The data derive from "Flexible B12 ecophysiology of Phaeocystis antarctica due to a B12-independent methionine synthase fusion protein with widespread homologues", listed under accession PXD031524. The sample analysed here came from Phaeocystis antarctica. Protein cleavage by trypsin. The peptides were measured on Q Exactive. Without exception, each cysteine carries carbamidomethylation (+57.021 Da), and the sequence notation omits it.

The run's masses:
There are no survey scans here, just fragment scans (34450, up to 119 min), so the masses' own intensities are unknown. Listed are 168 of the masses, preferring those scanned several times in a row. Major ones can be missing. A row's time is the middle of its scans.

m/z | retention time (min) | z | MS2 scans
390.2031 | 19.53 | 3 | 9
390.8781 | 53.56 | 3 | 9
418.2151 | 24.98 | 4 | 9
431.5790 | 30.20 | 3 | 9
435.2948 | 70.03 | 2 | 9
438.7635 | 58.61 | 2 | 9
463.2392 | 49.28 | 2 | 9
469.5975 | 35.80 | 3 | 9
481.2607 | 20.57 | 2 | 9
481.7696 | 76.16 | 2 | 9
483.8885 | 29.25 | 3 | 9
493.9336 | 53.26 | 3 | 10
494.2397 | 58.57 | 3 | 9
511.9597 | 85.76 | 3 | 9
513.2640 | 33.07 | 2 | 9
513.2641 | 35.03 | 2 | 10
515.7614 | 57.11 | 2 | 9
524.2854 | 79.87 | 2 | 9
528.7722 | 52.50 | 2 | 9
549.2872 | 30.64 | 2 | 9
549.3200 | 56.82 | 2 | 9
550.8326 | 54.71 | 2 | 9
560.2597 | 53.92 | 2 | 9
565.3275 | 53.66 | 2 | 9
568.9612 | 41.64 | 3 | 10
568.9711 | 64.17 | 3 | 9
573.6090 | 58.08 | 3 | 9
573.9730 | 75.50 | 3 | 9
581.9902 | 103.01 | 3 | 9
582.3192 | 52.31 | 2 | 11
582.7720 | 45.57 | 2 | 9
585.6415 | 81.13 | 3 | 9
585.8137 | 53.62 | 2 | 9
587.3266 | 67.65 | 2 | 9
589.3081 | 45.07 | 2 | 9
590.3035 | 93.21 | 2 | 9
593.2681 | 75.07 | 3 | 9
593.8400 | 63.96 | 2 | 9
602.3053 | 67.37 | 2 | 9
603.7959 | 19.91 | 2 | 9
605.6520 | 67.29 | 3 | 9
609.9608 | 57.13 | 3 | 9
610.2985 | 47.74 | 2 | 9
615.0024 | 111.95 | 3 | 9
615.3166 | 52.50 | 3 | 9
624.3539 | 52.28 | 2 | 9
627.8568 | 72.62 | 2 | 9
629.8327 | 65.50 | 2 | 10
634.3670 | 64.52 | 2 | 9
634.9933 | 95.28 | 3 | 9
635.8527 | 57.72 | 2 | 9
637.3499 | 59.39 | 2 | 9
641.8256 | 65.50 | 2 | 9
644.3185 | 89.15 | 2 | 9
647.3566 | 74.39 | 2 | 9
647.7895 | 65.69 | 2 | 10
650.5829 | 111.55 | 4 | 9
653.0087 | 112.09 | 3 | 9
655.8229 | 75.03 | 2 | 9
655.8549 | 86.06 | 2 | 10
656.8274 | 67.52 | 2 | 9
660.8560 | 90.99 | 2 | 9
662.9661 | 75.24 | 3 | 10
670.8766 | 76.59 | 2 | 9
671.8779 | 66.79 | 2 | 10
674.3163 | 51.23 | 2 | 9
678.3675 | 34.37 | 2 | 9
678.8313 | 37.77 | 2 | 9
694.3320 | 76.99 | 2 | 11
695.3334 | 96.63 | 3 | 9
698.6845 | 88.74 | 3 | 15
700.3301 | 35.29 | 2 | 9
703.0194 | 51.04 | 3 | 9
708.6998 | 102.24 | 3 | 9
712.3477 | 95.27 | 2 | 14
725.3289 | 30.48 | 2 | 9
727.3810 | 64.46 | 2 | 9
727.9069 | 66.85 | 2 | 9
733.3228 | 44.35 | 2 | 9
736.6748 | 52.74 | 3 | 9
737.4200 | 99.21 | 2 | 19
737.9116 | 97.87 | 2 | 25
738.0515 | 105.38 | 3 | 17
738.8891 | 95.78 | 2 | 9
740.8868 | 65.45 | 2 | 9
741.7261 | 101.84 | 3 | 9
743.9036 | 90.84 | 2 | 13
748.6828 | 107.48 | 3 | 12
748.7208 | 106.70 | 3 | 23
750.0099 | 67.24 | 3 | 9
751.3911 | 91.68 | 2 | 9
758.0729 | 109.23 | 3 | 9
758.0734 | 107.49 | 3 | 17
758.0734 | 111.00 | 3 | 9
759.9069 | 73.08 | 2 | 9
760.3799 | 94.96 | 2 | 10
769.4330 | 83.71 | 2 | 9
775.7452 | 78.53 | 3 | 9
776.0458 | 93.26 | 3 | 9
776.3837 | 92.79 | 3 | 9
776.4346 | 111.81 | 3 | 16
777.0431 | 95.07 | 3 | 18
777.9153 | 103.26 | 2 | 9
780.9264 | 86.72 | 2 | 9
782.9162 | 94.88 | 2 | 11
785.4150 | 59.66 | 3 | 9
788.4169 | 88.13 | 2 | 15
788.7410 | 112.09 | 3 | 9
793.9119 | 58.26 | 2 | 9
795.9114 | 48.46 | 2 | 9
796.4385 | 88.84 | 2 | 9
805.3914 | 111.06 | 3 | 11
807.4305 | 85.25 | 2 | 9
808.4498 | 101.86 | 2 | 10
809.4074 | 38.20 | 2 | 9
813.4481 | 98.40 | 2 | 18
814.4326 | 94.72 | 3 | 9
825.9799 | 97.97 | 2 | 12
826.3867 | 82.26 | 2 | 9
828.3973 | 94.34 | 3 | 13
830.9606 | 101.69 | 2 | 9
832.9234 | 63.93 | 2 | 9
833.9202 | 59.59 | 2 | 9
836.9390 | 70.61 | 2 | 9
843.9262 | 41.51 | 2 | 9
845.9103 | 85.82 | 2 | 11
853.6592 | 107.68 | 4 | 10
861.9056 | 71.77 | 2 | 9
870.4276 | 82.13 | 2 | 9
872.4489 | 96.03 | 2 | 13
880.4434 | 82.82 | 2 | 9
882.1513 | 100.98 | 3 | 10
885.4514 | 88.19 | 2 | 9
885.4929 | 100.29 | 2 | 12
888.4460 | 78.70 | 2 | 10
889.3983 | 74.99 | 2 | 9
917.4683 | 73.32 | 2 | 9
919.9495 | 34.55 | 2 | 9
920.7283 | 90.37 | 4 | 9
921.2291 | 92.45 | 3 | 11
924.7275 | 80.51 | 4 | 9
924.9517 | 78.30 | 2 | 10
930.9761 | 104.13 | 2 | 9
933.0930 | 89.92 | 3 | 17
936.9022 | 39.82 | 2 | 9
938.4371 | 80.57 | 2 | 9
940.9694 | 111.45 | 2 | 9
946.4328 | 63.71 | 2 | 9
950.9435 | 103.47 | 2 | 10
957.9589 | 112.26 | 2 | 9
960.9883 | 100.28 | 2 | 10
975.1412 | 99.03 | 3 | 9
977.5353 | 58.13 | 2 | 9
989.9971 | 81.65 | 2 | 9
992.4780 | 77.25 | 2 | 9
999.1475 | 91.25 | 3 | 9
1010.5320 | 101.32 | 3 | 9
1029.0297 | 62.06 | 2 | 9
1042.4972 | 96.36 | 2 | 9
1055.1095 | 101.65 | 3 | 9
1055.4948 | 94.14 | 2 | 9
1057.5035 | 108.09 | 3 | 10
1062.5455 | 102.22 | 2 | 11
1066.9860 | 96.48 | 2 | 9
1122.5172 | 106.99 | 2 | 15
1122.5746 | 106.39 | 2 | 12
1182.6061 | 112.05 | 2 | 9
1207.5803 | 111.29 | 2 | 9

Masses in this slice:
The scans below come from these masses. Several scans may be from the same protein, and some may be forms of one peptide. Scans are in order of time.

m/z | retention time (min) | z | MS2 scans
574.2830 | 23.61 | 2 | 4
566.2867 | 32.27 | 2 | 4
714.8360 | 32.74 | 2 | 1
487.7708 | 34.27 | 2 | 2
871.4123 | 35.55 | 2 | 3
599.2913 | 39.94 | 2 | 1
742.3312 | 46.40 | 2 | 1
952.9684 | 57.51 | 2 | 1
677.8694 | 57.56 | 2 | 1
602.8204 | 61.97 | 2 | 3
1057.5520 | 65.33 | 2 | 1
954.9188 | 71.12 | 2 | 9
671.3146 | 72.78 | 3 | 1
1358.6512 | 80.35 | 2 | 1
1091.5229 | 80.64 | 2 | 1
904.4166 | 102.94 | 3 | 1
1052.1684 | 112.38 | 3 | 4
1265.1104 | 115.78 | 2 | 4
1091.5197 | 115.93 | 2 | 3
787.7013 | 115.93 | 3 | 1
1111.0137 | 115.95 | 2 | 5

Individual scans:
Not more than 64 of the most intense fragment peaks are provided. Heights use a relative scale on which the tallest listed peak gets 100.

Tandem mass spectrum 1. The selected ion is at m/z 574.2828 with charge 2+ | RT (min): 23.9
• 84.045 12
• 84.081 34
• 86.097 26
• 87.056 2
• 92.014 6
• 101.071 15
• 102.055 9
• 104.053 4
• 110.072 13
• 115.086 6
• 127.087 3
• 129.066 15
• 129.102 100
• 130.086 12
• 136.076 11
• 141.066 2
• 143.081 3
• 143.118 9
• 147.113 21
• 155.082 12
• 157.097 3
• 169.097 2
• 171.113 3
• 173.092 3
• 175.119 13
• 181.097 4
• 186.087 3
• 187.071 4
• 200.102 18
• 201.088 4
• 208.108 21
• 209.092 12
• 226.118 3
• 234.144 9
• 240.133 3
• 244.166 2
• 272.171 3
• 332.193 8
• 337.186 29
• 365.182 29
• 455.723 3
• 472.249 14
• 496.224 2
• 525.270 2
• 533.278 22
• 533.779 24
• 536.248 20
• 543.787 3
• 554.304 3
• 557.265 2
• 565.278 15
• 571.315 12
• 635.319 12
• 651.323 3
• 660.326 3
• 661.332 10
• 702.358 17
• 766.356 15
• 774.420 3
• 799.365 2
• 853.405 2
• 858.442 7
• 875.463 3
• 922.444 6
Peak labels:
immonium Q-NH3: 84.045
immonium K-NH3: 84.081
a1+: 101.071
immonium M: 104.053
y1-H2O+: 129.102
y1-NH3+: 130.086
y1+: 147.113
b2-H2O+: 208.108
b2-NH3+: 209.092
b2+: 226.118
y3+: 332.193
b4-NH3+: 365.182
y5-CH4SO+: 472.249
b5-NH3+: 496.224
y5+: 536.248
precursor-H2O++: 565.278
y6+: 635.319
b7-H2O+: 651.323
y7-CH4SO+: 702.358
y7+: 766.356
y9+: 922.444
Call: QPGVMVGM(ox)GQK
Match probability: 99%
Protein: Actin (PANT1444_LOCUS18605, A0A6T7U5C1)

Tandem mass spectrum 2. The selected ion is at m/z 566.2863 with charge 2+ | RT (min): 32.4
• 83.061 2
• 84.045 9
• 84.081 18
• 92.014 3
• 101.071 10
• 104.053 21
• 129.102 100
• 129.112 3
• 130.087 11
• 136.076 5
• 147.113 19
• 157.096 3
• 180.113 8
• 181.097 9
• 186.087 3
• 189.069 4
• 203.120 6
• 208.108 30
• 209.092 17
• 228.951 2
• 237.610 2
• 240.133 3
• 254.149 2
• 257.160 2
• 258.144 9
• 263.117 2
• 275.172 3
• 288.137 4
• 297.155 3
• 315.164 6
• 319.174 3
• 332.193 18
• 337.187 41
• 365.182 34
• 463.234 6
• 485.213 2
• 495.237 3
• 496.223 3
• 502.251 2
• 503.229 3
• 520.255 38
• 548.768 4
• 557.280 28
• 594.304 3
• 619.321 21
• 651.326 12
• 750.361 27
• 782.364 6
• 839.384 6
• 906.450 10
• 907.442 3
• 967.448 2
Relative to scan 1, the neutral mass is about 15.99 Da lighter. The peaks in common include that scan's y1+ and y3+. Moved by the same mass: scan 1's y5+ to 520.255, y6+ to 619.321, y7+ to 750.361, y9+ to 906.450.
Peak labels:
immonium Q-NH3: 84.045
immonium K-NH3: 84.081
a1+: 101.071
immonium M: 104.053
y1-H2O+: 129.102
y1-NH3+: 130.087
y1+: 147.113
GV internal: 157.096
GQ internal: 186.087
GM internal: 189.069
b2-H2O+: 208.108
b2-NH3+: 209.092
PGV internal: 254.149
y2-H2O+: 257.160
y2-NH3+: 258.144
y2+: 275.172
GVM internal: 288.137
y3-NH3+: 315.164
y3+: 332.193
b4-NH3+: 365.182
y4+: 463.234
b5-H2O+: 495.237
b5-NH3+: 496.223
y5-NH3+: 503.229
y5+: 520.255
precursor-H2O++: 557.280
b6-H2O+: 594.304
y6+: 619.321
b7-H2O+: 651.326
y7+: 750.361
b8-H2O+: 782.364
b9-H2O+: 839.384
y9+: 906.450
b10-H2O+: 967.448
Call: QPGVMVGMGQK
Match probability: 99%
Protein: Actin (PANT1444_LOCUS18605, A0A6T7U5C1)

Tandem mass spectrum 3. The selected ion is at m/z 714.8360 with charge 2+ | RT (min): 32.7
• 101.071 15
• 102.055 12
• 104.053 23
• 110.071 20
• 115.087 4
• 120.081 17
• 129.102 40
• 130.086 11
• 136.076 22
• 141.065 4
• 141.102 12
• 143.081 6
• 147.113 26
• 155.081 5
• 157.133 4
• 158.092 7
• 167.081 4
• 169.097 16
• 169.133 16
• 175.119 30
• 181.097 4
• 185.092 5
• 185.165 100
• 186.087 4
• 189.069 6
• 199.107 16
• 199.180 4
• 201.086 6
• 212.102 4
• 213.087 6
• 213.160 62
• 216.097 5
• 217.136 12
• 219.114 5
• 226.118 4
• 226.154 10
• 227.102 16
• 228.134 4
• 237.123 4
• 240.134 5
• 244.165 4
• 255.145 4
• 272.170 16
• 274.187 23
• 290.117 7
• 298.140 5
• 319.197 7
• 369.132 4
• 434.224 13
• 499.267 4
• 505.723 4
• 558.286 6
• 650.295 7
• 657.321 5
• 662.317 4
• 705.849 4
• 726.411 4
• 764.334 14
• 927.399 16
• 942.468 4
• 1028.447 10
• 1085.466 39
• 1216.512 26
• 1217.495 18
Peak labels:
immonium E: 102.055
immonium M: 104.053
y1-H2O+: 129.102
y1-NH3+: 130.086
immonium Y: 136.076
y1+: 147.113
a2+: 185.165
MG internal: 189.069
b2+: 213.160
MGT internal: 290.117
y3+: 319.197
y4+: 434.224
y9-H2O++: 505.723
y6+: 650.295
y7+: 764.334
y8+: 927.399
y9+: 1028.447
y10+: 1085.466
y11+: 1216.512
Call: VLMGTYNSEDATK
Match probability: 99%
Protein: Uncharacterized protein (PANT1444_LOCUS19866, A0A7S0I2U6)

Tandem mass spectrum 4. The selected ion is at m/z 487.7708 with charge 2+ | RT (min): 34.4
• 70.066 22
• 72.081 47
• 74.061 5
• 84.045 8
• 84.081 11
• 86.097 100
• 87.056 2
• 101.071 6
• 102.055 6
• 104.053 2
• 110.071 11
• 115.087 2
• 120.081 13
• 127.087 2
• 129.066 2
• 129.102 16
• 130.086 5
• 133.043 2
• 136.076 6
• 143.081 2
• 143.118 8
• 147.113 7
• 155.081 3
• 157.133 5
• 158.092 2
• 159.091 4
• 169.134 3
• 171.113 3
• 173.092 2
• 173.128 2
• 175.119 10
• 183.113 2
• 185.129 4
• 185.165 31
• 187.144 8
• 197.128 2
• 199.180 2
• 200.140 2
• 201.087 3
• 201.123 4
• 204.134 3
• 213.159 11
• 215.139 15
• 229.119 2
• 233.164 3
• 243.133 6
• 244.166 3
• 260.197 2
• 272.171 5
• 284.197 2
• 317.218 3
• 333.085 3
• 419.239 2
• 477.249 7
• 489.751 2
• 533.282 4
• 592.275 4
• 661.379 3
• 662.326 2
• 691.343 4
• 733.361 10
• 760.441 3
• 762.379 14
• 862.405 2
Peak labels:
immonium V: 72.081
immonium K-NH3: 84.081
immonium L/I: 86.097
y1-H2O+: 129.102
y1-NH3+: 130.086
immonium C(cam): 133.043
AV-CO internal: 143.118
y1+: 147.113
LA-CO internal: 157.133
AV internal: 171.113
LA internal: 185.129
a2+: 185.165
b2+: 213.159
y2+: 260.197
b3+: 284.197
y3+: 317.218
DCG internal: 333.085
y4+: 477.249
y5+: 592.275
y6+: 691.343
y7+: 762.379
Call: VLAVDCGIK
Match probability: 99%
Protein: Carbamoyl phosphate synthase ATP-binding domain-containing protein (PANT1444_LOCUS1868, A0A7S0DZ91)

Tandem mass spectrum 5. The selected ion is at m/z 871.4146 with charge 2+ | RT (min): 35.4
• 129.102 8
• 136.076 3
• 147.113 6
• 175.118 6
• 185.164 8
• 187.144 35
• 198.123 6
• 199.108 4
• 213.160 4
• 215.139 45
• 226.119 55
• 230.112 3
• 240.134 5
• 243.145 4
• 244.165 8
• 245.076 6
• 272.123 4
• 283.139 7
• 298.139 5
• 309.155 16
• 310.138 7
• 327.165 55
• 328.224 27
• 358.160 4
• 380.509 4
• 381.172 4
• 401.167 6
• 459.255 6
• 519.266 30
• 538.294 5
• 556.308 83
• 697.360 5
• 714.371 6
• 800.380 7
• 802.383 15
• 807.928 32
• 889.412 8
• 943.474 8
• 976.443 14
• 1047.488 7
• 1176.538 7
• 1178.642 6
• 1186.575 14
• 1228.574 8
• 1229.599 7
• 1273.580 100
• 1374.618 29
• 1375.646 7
Peak labels:
y1+: 175.118
b3+: 240.134
SSP internal: 272.123
PEA internal: 298.139
PQT-H2O internal: 309.155
PQT internal: 327.165
y4+: 519.266
y15++: 800.380
y7+: 802.383
y8+: 889.412
y9+: 976.443
y10+: 1047.488
y11+: 1176.538
y12+: 1273.580
y13+: 1374.618
Call: AAPQTPEASSPADGTWR
Match probability: 99%
Protein: RanBP2-type domain-containing protein (PANT1444_LOCUS1615, A0A7S0HAA7)

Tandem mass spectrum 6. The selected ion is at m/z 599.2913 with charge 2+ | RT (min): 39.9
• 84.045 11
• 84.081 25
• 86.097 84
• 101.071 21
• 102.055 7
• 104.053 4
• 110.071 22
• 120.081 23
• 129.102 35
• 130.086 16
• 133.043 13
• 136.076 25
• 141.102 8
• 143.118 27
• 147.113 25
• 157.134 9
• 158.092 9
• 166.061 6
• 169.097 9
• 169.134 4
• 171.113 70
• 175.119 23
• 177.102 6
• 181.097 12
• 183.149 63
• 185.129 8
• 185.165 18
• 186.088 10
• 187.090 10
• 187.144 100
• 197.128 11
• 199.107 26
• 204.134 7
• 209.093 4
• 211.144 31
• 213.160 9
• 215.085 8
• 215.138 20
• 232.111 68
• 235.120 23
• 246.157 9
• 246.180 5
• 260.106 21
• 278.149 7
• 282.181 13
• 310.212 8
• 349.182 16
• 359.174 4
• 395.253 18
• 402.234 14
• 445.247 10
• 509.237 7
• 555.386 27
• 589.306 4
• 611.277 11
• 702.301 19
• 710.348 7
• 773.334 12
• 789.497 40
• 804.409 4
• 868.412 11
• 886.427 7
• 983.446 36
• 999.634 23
Peak labels:
immonium L/I: 86.097
immonium F: 120.081
y1-NH3+: 158.092
y1+: 175.119
a2+: 187.144
b2-H2O+: 197.128
b2+: 215.138
y3+: 349.182
y5+: 611.277
y6+: 710.348
y8+: 868.412
y9+: 983.446
Call: TIDGTVFDSSR
Match probability: 99%
Protein: peptidylprolyl isomerase (PANT1444_LOCUS13682, A0A7S0HTQ4)

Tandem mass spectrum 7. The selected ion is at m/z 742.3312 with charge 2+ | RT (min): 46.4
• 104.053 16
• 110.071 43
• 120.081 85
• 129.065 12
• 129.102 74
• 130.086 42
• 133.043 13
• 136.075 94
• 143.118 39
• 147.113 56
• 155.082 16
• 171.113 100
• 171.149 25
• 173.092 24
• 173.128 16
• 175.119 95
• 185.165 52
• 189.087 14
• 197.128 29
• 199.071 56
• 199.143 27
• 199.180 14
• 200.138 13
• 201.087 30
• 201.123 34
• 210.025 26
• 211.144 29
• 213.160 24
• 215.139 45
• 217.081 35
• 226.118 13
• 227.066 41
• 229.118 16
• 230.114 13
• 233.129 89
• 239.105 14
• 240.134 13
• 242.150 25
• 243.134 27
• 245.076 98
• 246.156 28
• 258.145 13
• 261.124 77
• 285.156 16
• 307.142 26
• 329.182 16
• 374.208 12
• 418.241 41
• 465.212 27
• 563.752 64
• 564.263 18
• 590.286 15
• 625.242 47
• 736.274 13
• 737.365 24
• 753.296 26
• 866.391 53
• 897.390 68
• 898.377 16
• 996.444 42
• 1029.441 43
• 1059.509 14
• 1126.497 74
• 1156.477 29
Peak labels:
y1-H2O+: 129.102
y1-NH3+: 130.086
immonium C(cam): 133.043
immonium Y: 136.075
y1+: 147.113
a2+: 217.081
b2-H2O+: 227.066
b2+: 245.076
y2+: 307.142
LPY internal: 374.208
y4+: 465.212
y9++: 563.752
y5+: 625.242
y6-NH3+: 736.274
y6+: 753.296
y7+: 866.391
y8+: 1029.441
y9+: 1126.497
Call: EDLPYIQCGTCK
Match probability: 99%
Protein: RanBP2-type domain-containing protein (PANT1444_LOCUS1615, A0A7S0HAA7)

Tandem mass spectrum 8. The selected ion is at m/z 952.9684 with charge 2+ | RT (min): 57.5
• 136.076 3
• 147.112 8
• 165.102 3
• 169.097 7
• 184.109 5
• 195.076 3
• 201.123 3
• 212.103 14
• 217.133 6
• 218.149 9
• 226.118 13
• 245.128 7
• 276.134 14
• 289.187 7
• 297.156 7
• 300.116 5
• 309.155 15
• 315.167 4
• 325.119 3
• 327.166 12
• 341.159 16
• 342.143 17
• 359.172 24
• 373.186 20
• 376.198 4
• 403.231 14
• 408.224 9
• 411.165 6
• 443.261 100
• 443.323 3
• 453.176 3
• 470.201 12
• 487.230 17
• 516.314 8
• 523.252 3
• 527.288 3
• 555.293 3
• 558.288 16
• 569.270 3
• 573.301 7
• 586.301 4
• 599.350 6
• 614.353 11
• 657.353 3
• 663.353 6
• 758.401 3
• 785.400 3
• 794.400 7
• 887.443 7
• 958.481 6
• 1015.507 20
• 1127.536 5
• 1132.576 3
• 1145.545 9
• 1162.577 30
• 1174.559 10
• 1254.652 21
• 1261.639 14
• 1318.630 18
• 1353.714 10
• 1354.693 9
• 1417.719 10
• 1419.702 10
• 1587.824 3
Peak labels:
y1+: 147.112
y2-NH3+: 201.123
y2+: 218.149
PAG internal: 226.118
FGA internal: 276.134
y3+: 289.187
PGAA internal: 297.156
b3-H2O+: 300.116
TPAG internal: 327.166
y5+: 443.261
y6+: 558.288
PAGTVF internal: 573.301
y7+: 657.353
y8+: 758.401
y17-H2O++: 785.400
y17++: 794.400
y9+: 887.443
y10+: 958.481
y11+: 1015.507
y12-NH3+: 1145.545
y12+: 1162.577
y13+: 1261.639
y15+: 1419.702
Call: DTTPAGTVFGAETVDPGAAK
Match probability: 99%
Protein: WIBG Mago-binding domain-containing protein (PANT1444_LOCUS10309, A0A7S0HL36)

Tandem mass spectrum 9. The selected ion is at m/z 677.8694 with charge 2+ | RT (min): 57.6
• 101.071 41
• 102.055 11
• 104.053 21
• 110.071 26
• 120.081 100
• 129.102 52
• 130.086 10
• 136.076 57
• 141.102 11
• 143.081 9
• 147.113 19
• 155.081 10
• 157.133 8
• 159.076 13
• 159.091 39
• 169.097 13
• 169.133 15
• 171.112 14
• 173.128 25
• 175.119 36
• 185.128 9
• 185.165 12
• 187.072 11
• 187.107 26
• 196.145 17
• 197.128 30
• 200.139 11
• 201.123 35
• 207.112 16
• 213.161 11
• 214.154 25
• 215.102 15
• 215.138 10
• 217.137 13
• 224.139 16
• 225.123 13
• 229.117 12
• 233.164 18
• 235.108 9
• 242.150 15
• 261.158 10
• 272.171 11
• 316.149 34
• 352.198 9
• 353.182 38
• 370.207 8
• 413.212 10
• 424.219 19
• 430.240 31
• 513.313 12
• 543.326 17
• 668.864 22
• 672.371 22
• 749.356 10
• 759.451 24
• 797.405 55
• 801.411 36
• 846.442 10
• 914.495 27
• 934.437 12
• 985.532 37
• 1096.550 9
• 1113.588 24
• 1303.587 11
Peak labels:
a1+: 101.071
immonium E: 102.055
y1+: 175.119
a2+: 214.154
b2-H2O+: 224.139
b2-NH3+: 225.123
b2+: 242.150
b3-H2O+: 352.198
b3-NH3+: 353.182
b3+: 370.207
y4-NH3+: 413.212
b4-NH3+: 424.219
y4+: 430.240
y5+: 543.326
precursor-H2O++: 668.864
y6+: 672.371
y7+: 801.411
y8+: 914.495
y9+: 985.532
y10+: 1113.588
Call: QLQALEELPSAR
Match probability: 99%
Protein: Cas1p 10 TM acyl transferase domain-containing protein (PANT1444_LOCUS17350, A0A7S0NAI8)

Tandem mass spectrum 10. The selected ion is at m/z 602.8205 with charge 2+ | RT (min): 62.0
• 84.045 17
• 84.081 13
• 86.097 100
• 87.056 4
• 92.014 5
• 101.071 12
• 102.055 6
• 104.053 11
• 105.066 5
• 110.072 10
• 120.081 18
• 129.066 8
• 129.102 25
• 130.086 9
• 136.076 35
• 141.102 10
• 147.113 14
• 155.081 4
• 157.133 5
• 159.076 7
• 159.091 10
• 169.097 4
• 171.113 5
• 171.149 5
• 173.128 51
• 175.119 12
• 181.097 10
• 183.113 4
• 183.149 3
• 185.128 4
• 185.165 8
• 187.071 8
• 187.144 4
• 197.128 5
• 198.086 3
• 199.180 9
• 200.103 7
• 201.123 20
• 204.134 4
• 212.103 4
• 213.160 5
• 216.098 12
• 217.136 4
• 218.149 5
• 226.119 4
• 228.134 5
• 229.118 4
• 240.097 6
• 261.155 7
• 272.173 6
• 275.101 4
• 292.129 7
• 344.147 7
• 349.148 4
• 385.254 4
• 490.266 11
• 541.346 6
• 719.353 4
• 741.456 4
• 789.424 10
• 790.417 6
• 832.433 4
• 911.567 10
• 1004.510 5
Peak labels:
immonium Q-NH3: 84.045
immonium K-NH3: 84.081
immonium L/I: 86.097
immonium N: 87.056
immonium Q: 101.071
y1-H2O+: 129.102
y1-NH3+: 130.086
y1+: 147.113
immonium W: 159.091
a2+: 173.128
b2-H2O+: 183.113
b2+: 201.123
y2+: 261.155
y4+: 490.266
y6+: 789.424
y8+: 1004.510
Call: SLSQWLTQNK
Match probability: 99%
Protein: Carbamoyl phosphate synthase ATP-binding domain-containing protein (PANT1444_LOCUS1868, A0A7S0DZ91)
Likely also present: YQGLTVGVPLR, 2+, precursor 601.85. Ions: y1+ 175.119, b2+ 292.129, b3+ 349.148, y3+ 385.254, y5+ 541.346, y7+ 741.456, y9+ 911.567

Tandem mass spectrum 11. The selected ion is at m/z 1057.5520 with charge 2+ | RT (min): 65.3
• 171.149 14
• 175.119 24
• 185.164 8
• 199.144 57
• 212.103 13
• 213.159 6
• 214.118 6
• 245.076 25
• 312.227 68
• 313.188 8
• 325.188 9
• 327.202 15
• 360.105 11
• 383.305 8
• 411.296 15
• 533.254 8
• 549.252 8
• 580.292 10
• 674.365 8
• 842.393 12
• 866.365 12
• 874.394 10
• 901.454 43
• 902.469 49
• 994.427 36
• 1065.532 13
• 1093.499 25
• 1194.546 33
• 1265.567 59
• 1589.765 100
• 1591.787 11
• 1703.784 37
Peak labels:
a2+: 171.149
y1+: 175.119
VL-CO internal: 185.164
b2+: 199.144
NP internal: 212.103
VL internal: 213.159
VN internal: 214.118
b3+: 312.227
PNI internal: 325.188
LVN internal: 327.202
b4+: 411.296
y5+: 549.252
y8+: 866.365
y9+: 994.427
y10+: 1093.499
y11+: 1194.546
y12+: 1265.567
y15+: 1589.765
y16+: 1703.784
Call: VVLVNPNIATVQTSEGMADR
Match probability: 99%
Protein: Carbamoyl phosphate synthase ATP-binding domain-containing protein (PANT1444_LOCUS1868, A0A7S0DZ91)

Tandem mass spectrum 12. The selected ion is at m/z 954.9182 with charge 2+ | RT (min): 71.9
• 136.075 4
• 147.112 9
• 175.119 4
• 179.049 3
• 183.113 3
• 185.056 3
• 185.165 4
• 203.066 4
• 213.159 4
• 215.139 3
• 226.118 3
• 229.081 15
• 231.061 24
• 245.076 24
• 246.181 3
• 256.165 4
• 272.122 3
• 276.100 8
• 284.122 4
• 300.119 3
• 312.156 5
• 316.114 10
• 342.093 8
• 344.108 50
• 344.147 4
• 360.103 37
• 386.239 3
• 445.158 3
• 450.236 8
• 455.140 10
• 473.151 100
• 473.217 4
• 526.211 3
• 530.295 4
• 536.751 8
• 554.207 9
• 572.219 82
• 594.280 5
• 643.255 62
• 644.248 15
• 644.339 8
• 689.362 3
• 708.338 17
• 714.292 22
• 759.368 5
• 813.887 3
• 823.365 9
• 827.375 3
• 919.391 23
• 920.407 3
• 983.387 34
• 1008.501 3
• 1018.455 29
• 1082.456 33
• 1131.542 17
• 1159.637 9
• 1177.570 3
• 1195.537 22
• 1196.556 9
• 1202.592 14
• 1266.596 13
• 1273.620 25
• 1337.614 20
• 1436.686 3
Peak labels:
y1+: 147.112
LV-CO internal: 185.165
DD-CO internal: 203.066
LV internal: 213.159
b2+: 229.081
DD internal: 231.061
DE internal: 245.076
y2+: 246.181
AAL internal: 256.165
a3+: 316.114
DDE-H2O internal: 342.093
b3+: 344.108
DEV internal: 344.147
DDE internal: 360.103
y4-CH4SO+: 386.239
a4+: 445.158
y4+: 450.236
b4-H2O+: 455.140
b4+: 473.151
y6-CH4SO+: 530.295
b5-H2O+: 554.207
b5+: 572.219
b6+: 643.255
y7-CH4SO+: 644.339
y7+: 708.338
b7+: 714.292
y8+: 823.365
b8+: 827.375
y9-CH4SO+: 919.391
y9+: 983.387
y10-CH4SO+: 1018.455
y10+: 1082.456
y11-CH4SO+: 1131.542
y11+: 1195.537
y13-CH4SO+: 1273.620
y13+: 1337.614
y14+: 1436.686
Call: (ac)-ADDEVAALVCDNGSGM(ox)VK
Match probability: 99%
Protein: Actin (PANT1444_LOCUS18605, A0A6T7U5C1)

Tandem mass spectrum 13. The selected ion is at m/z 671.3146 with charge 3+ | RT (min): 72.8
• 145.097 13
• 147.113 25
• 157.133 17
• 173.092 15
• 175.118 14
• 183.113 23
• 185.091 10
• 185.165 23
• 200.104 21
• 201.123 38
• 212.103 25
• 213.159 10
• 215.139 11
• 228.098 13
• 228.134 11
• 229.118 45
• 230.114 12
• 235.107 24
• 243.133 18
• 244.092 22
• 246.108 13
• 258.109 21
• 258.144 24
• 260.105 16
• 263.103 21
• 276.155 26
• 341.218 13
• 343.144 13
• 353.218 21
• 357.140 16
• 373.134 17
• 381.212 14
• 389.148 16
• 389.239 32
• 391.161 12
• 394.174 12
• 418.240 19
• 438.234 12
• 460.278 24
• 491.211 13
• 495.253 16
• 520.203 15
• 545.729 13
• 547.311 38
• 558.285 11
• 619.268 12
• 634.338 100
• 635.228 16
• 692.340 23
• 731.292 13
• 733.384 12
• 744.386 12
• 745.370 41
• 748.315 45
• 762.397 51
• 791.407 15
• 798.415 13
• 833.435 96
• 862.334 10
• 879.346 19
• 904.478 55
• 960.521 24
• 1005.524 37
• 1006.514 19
Peak labels:
TA-CO internal: 145.097
y1+: 147.113
TA internal: 173.092
AQ internal: 200.104
a2+: 201.123
QT-H2O internal: 212.103
LE-CO internal: 215.139
SSA-H2O internal: 228.098
b2+: 229.118
QT internal: 230.114
DF-CO internal: 235.107
LE internal: 243.133
DQ internal: 244.092
SSA internal: 246.108
QE internal: 258.109
y2-H2O+: 258.144
MQ internal: 260.105
DF internal: 263.103
y2+: 276.155
DQE internal: 373.134
QEM internal: 389.148
y3+: 389.239
FDQ internal: 391.161
y4+: 460.278
b4+: 491.211
FDQE internal: 520.203
y5+: 547.311
y11-H2O++: 558.285
b5+: 619.268
y6+: 634.338
b6-NH3+: 731.292
y7-H2O+: 744.386
y7-NH3+: 745.370
b6+: 748.315
y7+: 762.397
y8+: 833.435
b7-NH3+: 862.334
b7+: 879.346
y9+: 904.478
y10+: 1005.524
Call: LDFDQEMQTAAQSSALEK
Match probability: 99%
Protein: Actin (PANT1444_LOCUS18605, A0A6T7U5C1)

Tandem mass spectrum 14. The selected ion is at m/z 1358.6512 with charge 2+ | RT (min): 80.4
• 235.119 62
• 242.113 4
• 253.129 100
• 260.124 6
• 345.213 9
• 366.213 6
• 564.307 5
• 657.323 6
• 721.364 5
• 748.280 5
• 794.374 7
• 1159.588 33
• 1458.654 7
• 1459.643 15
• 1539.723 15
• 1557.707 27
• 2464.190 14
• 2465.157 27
Peak labels:
y2-H2O+: 235.119
b3-H2O+: 242.113
y2+: 253.129
b3+: 260.124
y3+: 366.213
y6+: 657.323
y10+: 1159.588
b15+: 1458.654
b16-H2O+: 1539.723
b16+: 1557.707
b24+: 2464.190
Call: TTGIVMDSGDGVSHTVPIYEGYALPH
Match probability: 60%
Other contenders: none of these 40%
Protein: Actin (PANT1444_LOCUS18605, A0A6T7U5C1), if the peptide is right

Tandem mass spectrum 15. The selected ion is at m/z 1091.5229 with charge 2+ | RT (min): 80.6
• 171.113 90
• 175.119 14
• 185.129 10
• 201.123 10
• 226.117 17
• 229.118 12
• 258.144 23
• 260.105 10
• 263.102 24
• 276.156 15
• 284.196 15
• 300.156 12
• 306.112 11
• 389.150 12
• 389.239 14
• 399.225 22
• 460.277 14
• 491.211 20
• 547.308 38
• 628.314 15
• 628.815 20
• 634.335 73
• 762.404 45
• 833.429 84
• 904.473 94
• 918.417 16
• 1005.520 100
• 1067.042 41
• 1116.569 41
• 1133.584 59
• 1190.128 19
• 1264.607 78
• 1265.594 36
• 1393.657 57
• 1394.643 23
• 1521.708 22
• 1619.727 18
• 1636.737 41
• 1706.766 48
Against scan 13, the neutral mass is about 170.11 Da heavier. Recurring here: that scan's y3+, y4+, y5+, y6+, y7+, y8+, y9+ and y10+. Shifted by that mass: that scan's b2+ to 399.225 (b4+ here), b6+ to 918.417 (b8+ here).
Peak labels:
b2+: 171.113
AL internal: 185.129
LD-CO internal: 201.123
LD internal: 229.118
y2-H2O+: 258.144
MQ internal: 260.105
DF internal: 263.102
y2+: 276.156
b3+: 284.196
ALD internal: 300.156
QEM internal: 389.150
y3+: 389.239
b4+: 399.225
y4+: 460.277
LDFD internal: 491.211
y5+: 547.308
y6+: 634.335
y7+: 762.404
y8+: 833.429
y9+: 904.473
b8+: 918.417
y10+: 1005.520
y11-NH3+: 1116.569
y11+: 1133.584
y12+: 1264.607
y13+: 1393.657
y14+: 1521.708
y15-NH3+: 1619.727
y15+: 1636.737
Call: VALDFDQEMQTAAQSSALEK
Match probability: 99%
Protein: Actin (PANT1444_LOCUS18605, A0A6T7U5C1)

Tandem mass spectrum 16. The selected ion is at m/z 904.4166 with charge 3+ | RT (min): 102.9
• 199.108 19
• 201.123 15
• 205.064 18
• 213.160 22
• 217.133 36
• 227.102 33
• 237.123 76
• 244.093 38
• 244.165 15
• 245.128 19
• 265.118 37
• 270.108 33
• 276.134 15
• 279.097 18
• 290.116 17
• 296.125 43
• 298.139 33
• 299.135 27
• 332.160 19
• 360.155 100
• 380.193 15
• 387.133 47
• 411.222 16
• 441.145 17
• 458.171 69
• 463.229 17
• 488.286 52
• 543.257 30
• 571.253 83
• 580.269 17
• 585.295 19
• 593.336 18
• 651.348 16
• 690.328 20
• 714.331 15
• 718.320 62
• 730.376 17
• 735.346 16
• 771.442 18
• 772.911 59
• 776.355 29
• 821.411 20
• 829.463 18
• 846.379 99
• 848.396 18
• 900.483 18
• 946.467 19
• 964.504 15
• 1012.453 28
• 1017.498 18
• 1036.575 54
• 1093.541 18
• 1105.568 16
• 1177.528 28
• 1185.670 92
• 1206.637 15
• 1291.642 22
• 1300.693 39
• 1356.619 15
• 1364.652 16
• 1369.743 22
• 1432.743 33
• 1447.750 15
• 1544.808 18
Peak labels:
y2-NH3+: 279.097
y2+: 296.125
PEA internal: 298.139
PSF internal: 332.160
IHE internal: 380.193
b3+: 387.133
PEAL internal: 411.222
b4+: 458.171
a5+: 543.257
b5+: 571.253
a6+: 690.328
b6+: 718.320
y6+: 776.355
b7+: 846.379
y8+: 946.467
b9-H2O+: 1012.453
y9+: 1017.498
b10+: 1177.528
Call: CPEALFQPSFLGM(ox)EAAGIHELTYN
Match probability: 90%
Protein: Actin (PANT1444_LOCUS18605, A0A6T7U5C1)

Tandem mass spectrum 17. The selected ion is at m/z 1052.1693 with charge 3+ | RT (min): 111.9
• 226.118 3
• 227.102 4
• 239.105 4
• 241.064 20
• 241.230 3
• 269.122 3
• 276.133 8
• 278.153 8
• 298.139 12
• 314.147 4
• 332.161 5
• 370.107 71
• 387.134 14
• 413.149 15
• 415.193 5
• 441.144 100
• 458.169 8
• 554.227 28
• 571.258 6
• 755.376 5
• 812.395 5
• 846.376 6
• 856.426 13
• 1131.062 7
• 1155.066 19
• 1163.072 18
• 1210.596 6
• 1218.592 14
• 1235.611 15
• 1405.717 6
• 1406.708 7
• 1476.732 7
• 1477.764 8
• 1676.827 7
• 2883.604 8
Relative to scan 16, this peptide measures about 443.26 Da heavier. Shared peaks include scan 16's b3+, b4+, b5+ and b7+.
Peak labels:
y2+: 278.153
PEA internal: 298.139
PSF-H2O internal: 314.147
PSF internal: 332.161
b3+: 387.134
b4+: 458.169
b5+: 571.258
y6+: 755.376
b7+: 846.376
y7+: 856.426
y21++: 1155.066
y22-NH3++: 1210.596
y10-NH3+: 1218.592
y10+: 1235.611
y12+: 1405.717
y13+: 1476.732
y15+: 1676.827
Call: CPEALFQPSFLGMEAAGIHELTYNSIMK
Match probability: 90%
Protein: Actin (PANT1444_LOCUS18605, A0A6T7U5C1)

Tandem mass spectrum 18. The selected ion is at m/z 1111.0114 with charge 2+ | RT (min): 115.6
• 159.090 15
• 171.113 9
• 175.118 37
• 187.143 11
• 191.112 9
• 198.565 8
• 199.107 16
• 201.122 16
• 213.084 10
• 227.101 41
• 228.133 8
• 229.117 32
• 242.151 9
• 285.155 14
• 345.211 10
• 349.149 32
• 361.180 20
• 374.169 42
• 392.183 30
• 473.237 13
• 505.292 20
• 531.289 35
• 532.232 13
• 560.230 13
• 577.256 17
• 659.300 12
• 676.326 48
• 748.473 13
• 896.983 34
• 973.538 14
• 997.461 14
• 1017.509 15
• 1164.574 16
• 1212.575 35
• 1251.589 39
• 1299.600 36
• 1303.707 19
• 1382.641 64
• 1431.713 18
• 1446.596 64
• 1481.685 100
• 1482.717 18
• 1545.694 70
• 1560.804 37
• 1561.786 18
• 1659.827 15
Peak labels:
y1+: 175.118
a2+: 201.122
b2+: 229.117
AGI internal: 242.151
ANV internal: 285.155
YAN internal: 349.149
y3+: 361.180
b3-H2O+: 374.169
b3+: 392.183
y5+: 531.289
b5-NH3+: 560.230
b5+: 577.256
b6-NH3+: 659.300
b6+: 676.326
y9+: 997.461
y12+: 1212.575
y13+: 1299.600
y15+: 1545.694
Call: DLYANVVM(ox)SGGTTMYAGIADR
Match probability: 90%
Protein: Actin (PANT1444_LOCUS18605, A0A6T7U5C1)

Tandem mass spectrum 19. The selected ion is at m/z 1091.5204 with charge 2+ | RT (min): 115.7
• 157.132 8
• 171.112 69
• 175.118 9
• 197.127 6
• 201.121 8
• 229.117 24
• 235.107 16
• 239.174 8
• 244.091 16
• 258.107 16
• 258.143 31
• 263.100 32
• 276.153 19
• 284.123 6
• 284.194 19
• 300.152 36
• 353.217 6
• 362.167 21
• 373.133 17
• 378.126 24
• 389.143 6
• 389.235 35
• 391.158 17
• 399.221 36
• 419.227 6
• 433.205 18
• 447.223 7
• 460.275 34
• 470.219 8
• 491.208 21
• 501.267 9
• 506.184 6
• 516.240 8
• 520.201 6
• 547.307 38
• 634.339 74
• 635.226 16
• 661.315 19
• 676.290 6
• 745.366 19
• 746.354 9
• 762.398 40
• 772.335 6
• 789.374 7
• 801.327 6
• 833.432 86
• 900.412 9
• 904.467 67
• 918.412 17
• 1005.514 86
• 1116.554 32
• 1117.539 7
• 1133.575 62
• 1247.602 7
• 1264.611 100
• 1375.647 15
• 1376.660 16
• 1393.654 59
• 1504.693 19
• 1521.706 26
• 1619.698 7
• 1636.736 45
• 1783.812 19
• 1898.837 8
Same precursor as scan 15, but 35 min later. The peaks in common include scan 15's y8+, y9+, y10+, y11+, y12+, y13+, y14+ and y15+.
Peak labels:
b2+: 171.112
LD-CO internal: 201.121
LD internal: 229.117
DF-CO internal: 235.107
DQ internal: 244.091
QE internal: 258.107
y2-H2O+: 258.143
DF internal: 263.100
y2+: 276.153
b3+: 284.194
ALD internal: 300.152
DQE internal: 373.133
DFD internal: 378.126
QEM internal: 389.143
y3+: 389.235
FDQ internal: 391.158
b4+: 399.221
ALDF internal: 447.223
y4+: 460.275
LDFD internal: 491.208
DFDQ internal: 506.184
FDQE internal: 520.201
y5+: 547.307
y6+: 634.339
b6+: 661.315
y7-NH3+: 745.366
y7+: 762.398
b7-NH3+: 772.335
b7+: 789.374
y8+: 833.432
b8-H2O+: 900.412
y9+: 904.467
b8+: 918.412
y10+: 1005.514
y11-NH3+: 1116.554
y11+: 1133.575
y12-NH3+: 1247.602
y12+: 1264.611
y13-H2O+: 1375.647
y13-H2O+ M+1: 1376.660
y13+: 1393.654
y14-NH3+: 1504.693
y14+: 1521.706
y15-NH3+: 1619.698
y15+: 1636.736
y16+: 1783.812
y17+: 1898.837
Call: VALDFDQEMQTAAQSSALEK
Match probability: 99%
Protein: Actin (PANT1444_LOCUS18605, A0A6T7U5C1)

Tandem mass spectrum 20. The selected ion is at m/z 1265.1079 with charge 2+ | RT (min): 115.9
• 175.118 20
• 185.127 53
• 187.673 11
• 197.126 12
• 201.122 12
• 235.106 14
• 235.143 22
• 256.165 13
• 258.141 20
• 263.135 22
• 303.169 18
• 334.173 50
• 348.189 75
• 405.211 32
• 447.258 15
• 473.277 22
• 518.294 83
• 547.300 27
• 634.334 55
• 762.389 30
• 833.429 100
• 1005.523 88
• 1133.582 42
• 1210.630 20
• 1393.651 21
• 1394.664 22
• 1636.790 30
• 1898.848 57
Against scan 15, the neutral mass is about 347.17 Da heavier. The peaks in common include that scan's y5+, y6+, y7+, y8+, y10+, y11+ and y13+. Shifted by that mass: scan 15's b2+ to 518.294 (b5+ here).
Peak labels:
b2+: 185.127
AY internal: 235.106
YV-CO internal: 235.143
y2-H2O+: 258.141
YV internal: 263.135
AYV internal: 334.173
b3+: 348.189
AYVA internal: 405.211
b4+: 447.258
b5+: 518.294
y5+: 547.300
y6+: 634.334
y7+: 762.389
y8+: 833.429
y10+: 1005.523
y11+: 1133.582
y13+: 1393.651
y13+ M+1: 1394.664
y17+: 1898.848
Call: LAYVALDFDQEMQTAAQSSALEK
Match probability: 99%
Protein: Actin (PANT1444_LOCUS18605, A0A6T7U5C1)

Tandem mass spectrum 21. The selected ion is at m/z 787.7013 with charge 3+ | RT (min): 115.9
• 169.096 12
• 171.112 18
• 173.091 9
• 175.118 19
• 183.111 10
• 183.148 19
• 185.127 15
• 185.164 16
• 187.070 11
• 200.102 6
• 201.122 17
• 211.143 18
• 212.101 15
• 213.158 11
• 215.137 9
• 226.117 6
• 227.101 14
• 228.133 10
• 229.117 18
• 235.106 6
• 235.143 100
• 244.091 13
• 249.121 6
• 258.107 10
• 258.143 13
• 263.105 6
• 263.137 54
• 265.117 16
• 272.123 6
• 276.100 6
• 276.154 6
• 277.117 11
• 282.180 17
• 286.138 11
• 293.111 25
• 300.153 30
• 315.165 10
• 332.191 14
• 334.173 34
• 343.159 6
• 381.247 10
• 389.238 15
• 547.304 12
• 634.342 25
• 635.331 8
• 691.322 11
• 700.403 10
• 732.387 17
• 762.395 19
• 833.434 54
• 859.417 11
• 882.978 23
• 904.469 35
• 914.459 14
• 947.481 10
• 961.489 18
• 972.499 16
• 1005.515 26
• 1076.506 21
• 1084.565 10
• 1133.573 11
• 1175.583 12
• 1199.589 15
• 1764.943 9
Relative to scan 20, the neutral mass is about 168.12 Da lighter. Recurring here: that scan's y5+, y6+, y7+, y8+, y10+ and y11+.
Peak labels:
a2+: 235.143
y2-H2O+: 258.143
b2+: 263.137
y2+: 276.154
ALD internal: 300.153
b3+: 334.173
y3+: 389.238
y5+: 547.304
y6+: 634.342
y7+: 762.395
y8+: 833.434
y9+: 904.469
y10+: 1005.515
y11+: 1133.573
Call: YVALDFDQEM(ox)QTAAQSSALEK
Match probability: 99%
Protein: Actin (PANT1444_LOCUS18605, A0A6T7U5C1)

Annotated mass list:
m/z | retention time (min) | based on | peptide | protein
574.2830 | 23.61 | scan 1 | QPGVMVGM(ox)GQK | Actin (A0A6T7U5C1)
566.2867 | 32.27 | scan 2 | QPGVMVGMGQK | Actin (A0A6T7U5C1)
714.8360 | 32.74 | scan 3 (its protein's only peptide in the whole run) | VLMGTYNSEDATK | Uncharacterized protein (A0A7S0I2U6) (rests on one peptide)
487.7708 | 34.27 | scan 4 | VLAVDCGIK | Carbamoyl phosphate synthase ATP-binding domain-containing protein (A0A7S0DZ91)
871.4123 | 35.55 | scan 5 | AAPQTPEASSPADGTWR | RanBP2-type domain-containing protein (A0A7S0HAA7)
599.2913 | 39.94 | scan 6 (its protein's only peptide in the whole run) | TIDGTVFDSSR | peptidylprolyl isomerase (A0A7S0HTQ4) (rests on one peptide)
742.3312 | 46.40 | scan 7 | EDLPYIQCGTCK | RanBP2-type domain-containing protein (A0A7S0HAA7)
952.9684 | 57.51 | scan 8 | DTTPAGTVFGAETVDPGAAK | WIBG Mago-binding domain-containing protein (A0A7S0HL36)
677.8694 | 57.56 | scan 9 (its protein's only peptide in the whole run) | QLQALEELPSAR | Cas1p 10 TM acyl transferase domain-containing protein (A0A7S0NAI8) (rests on one peptide)
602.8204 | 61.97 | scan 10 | SLSQWLTQNK | Carbamoyl phosphate synthase ATP-binding domain-containing protein (A0A7S0DZ91)
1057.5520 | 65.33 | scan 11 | VVLVNPNIATVQTSEGMADR | Carbamoyl phosphate synthase ATP-binding domain-containing protein (A0A7S0DZ91)
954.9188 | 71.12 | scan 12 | (ac)-ADDEVAALVCDNGSGM(ox)VK | Actin (A0A6T7U5C1)
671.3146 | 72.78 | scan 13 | LDFDQEMQTAAQSSALEK | Actin (A0A6T7U5C1)
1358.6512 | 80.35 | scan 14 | TTGIVMDSGDGVSHTVPIYEGYALPH (uncertain) | Actin (A0A6T7U5C1), if the peptide is right
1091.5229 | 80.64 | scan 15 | VALDFDQEMQTAAQSSALEK | Actin (A0A6T7U5C1)
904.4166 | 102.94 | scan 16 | CPEALFQPSFLGM(ox)EAAGIHELTYN | Actin (A0A6T7U5C1)
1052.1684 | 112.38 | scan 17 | CPEALFQPSFLGMEAAGIHELTYNSIMK | Actin (A0A6T7U5C1)
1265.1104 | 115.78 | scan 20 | LAYVALDFDQEMQTAAQSSALEK | Actin (A0A6T7U5C1)
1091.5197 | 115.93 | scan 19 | VALDFDQEMQTAAQSSALEK | Actin (A0A6T7U5C1)
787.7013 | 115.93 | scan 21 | YVALDFDQEM(ox)QTAAQSSALEK | Actin (A0A6T7U5C1)
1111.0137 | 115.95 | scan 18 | DLYANVVM(ox)SGGTTMYAGIADR | Actin (A0A6T7U5C1)

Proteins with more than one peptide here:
- Scans 1, 2, 12, 13, 15, 16, 17, 18, 19, 20 and 21: 9 peptides of Actin (PANT1444_LOCUS18605, A0A6T7U5C1). These scans cover residues 2-19, 41-51, 217-239, 258-285 and 293-313 of its 333 residues. Scan 14 may belong here too.
- Scans 4, 10 and 11: 3 peptides of Carbamoyl phosphate synthase ATP-binding domain-containing protein (PANT1444_LOCUS1868, A0A7S0DZ91). These scans cover residues 130-139, 210-218 and 461-480 of its 606 residues.
- Scans 5 and 7: 2 peptides of RanBP2-type domain-containing protein (PANT1444_LOCUS1615, A0A7S0HAA7). These scans cover residues 221-232 and 360-376 of its 411 residues.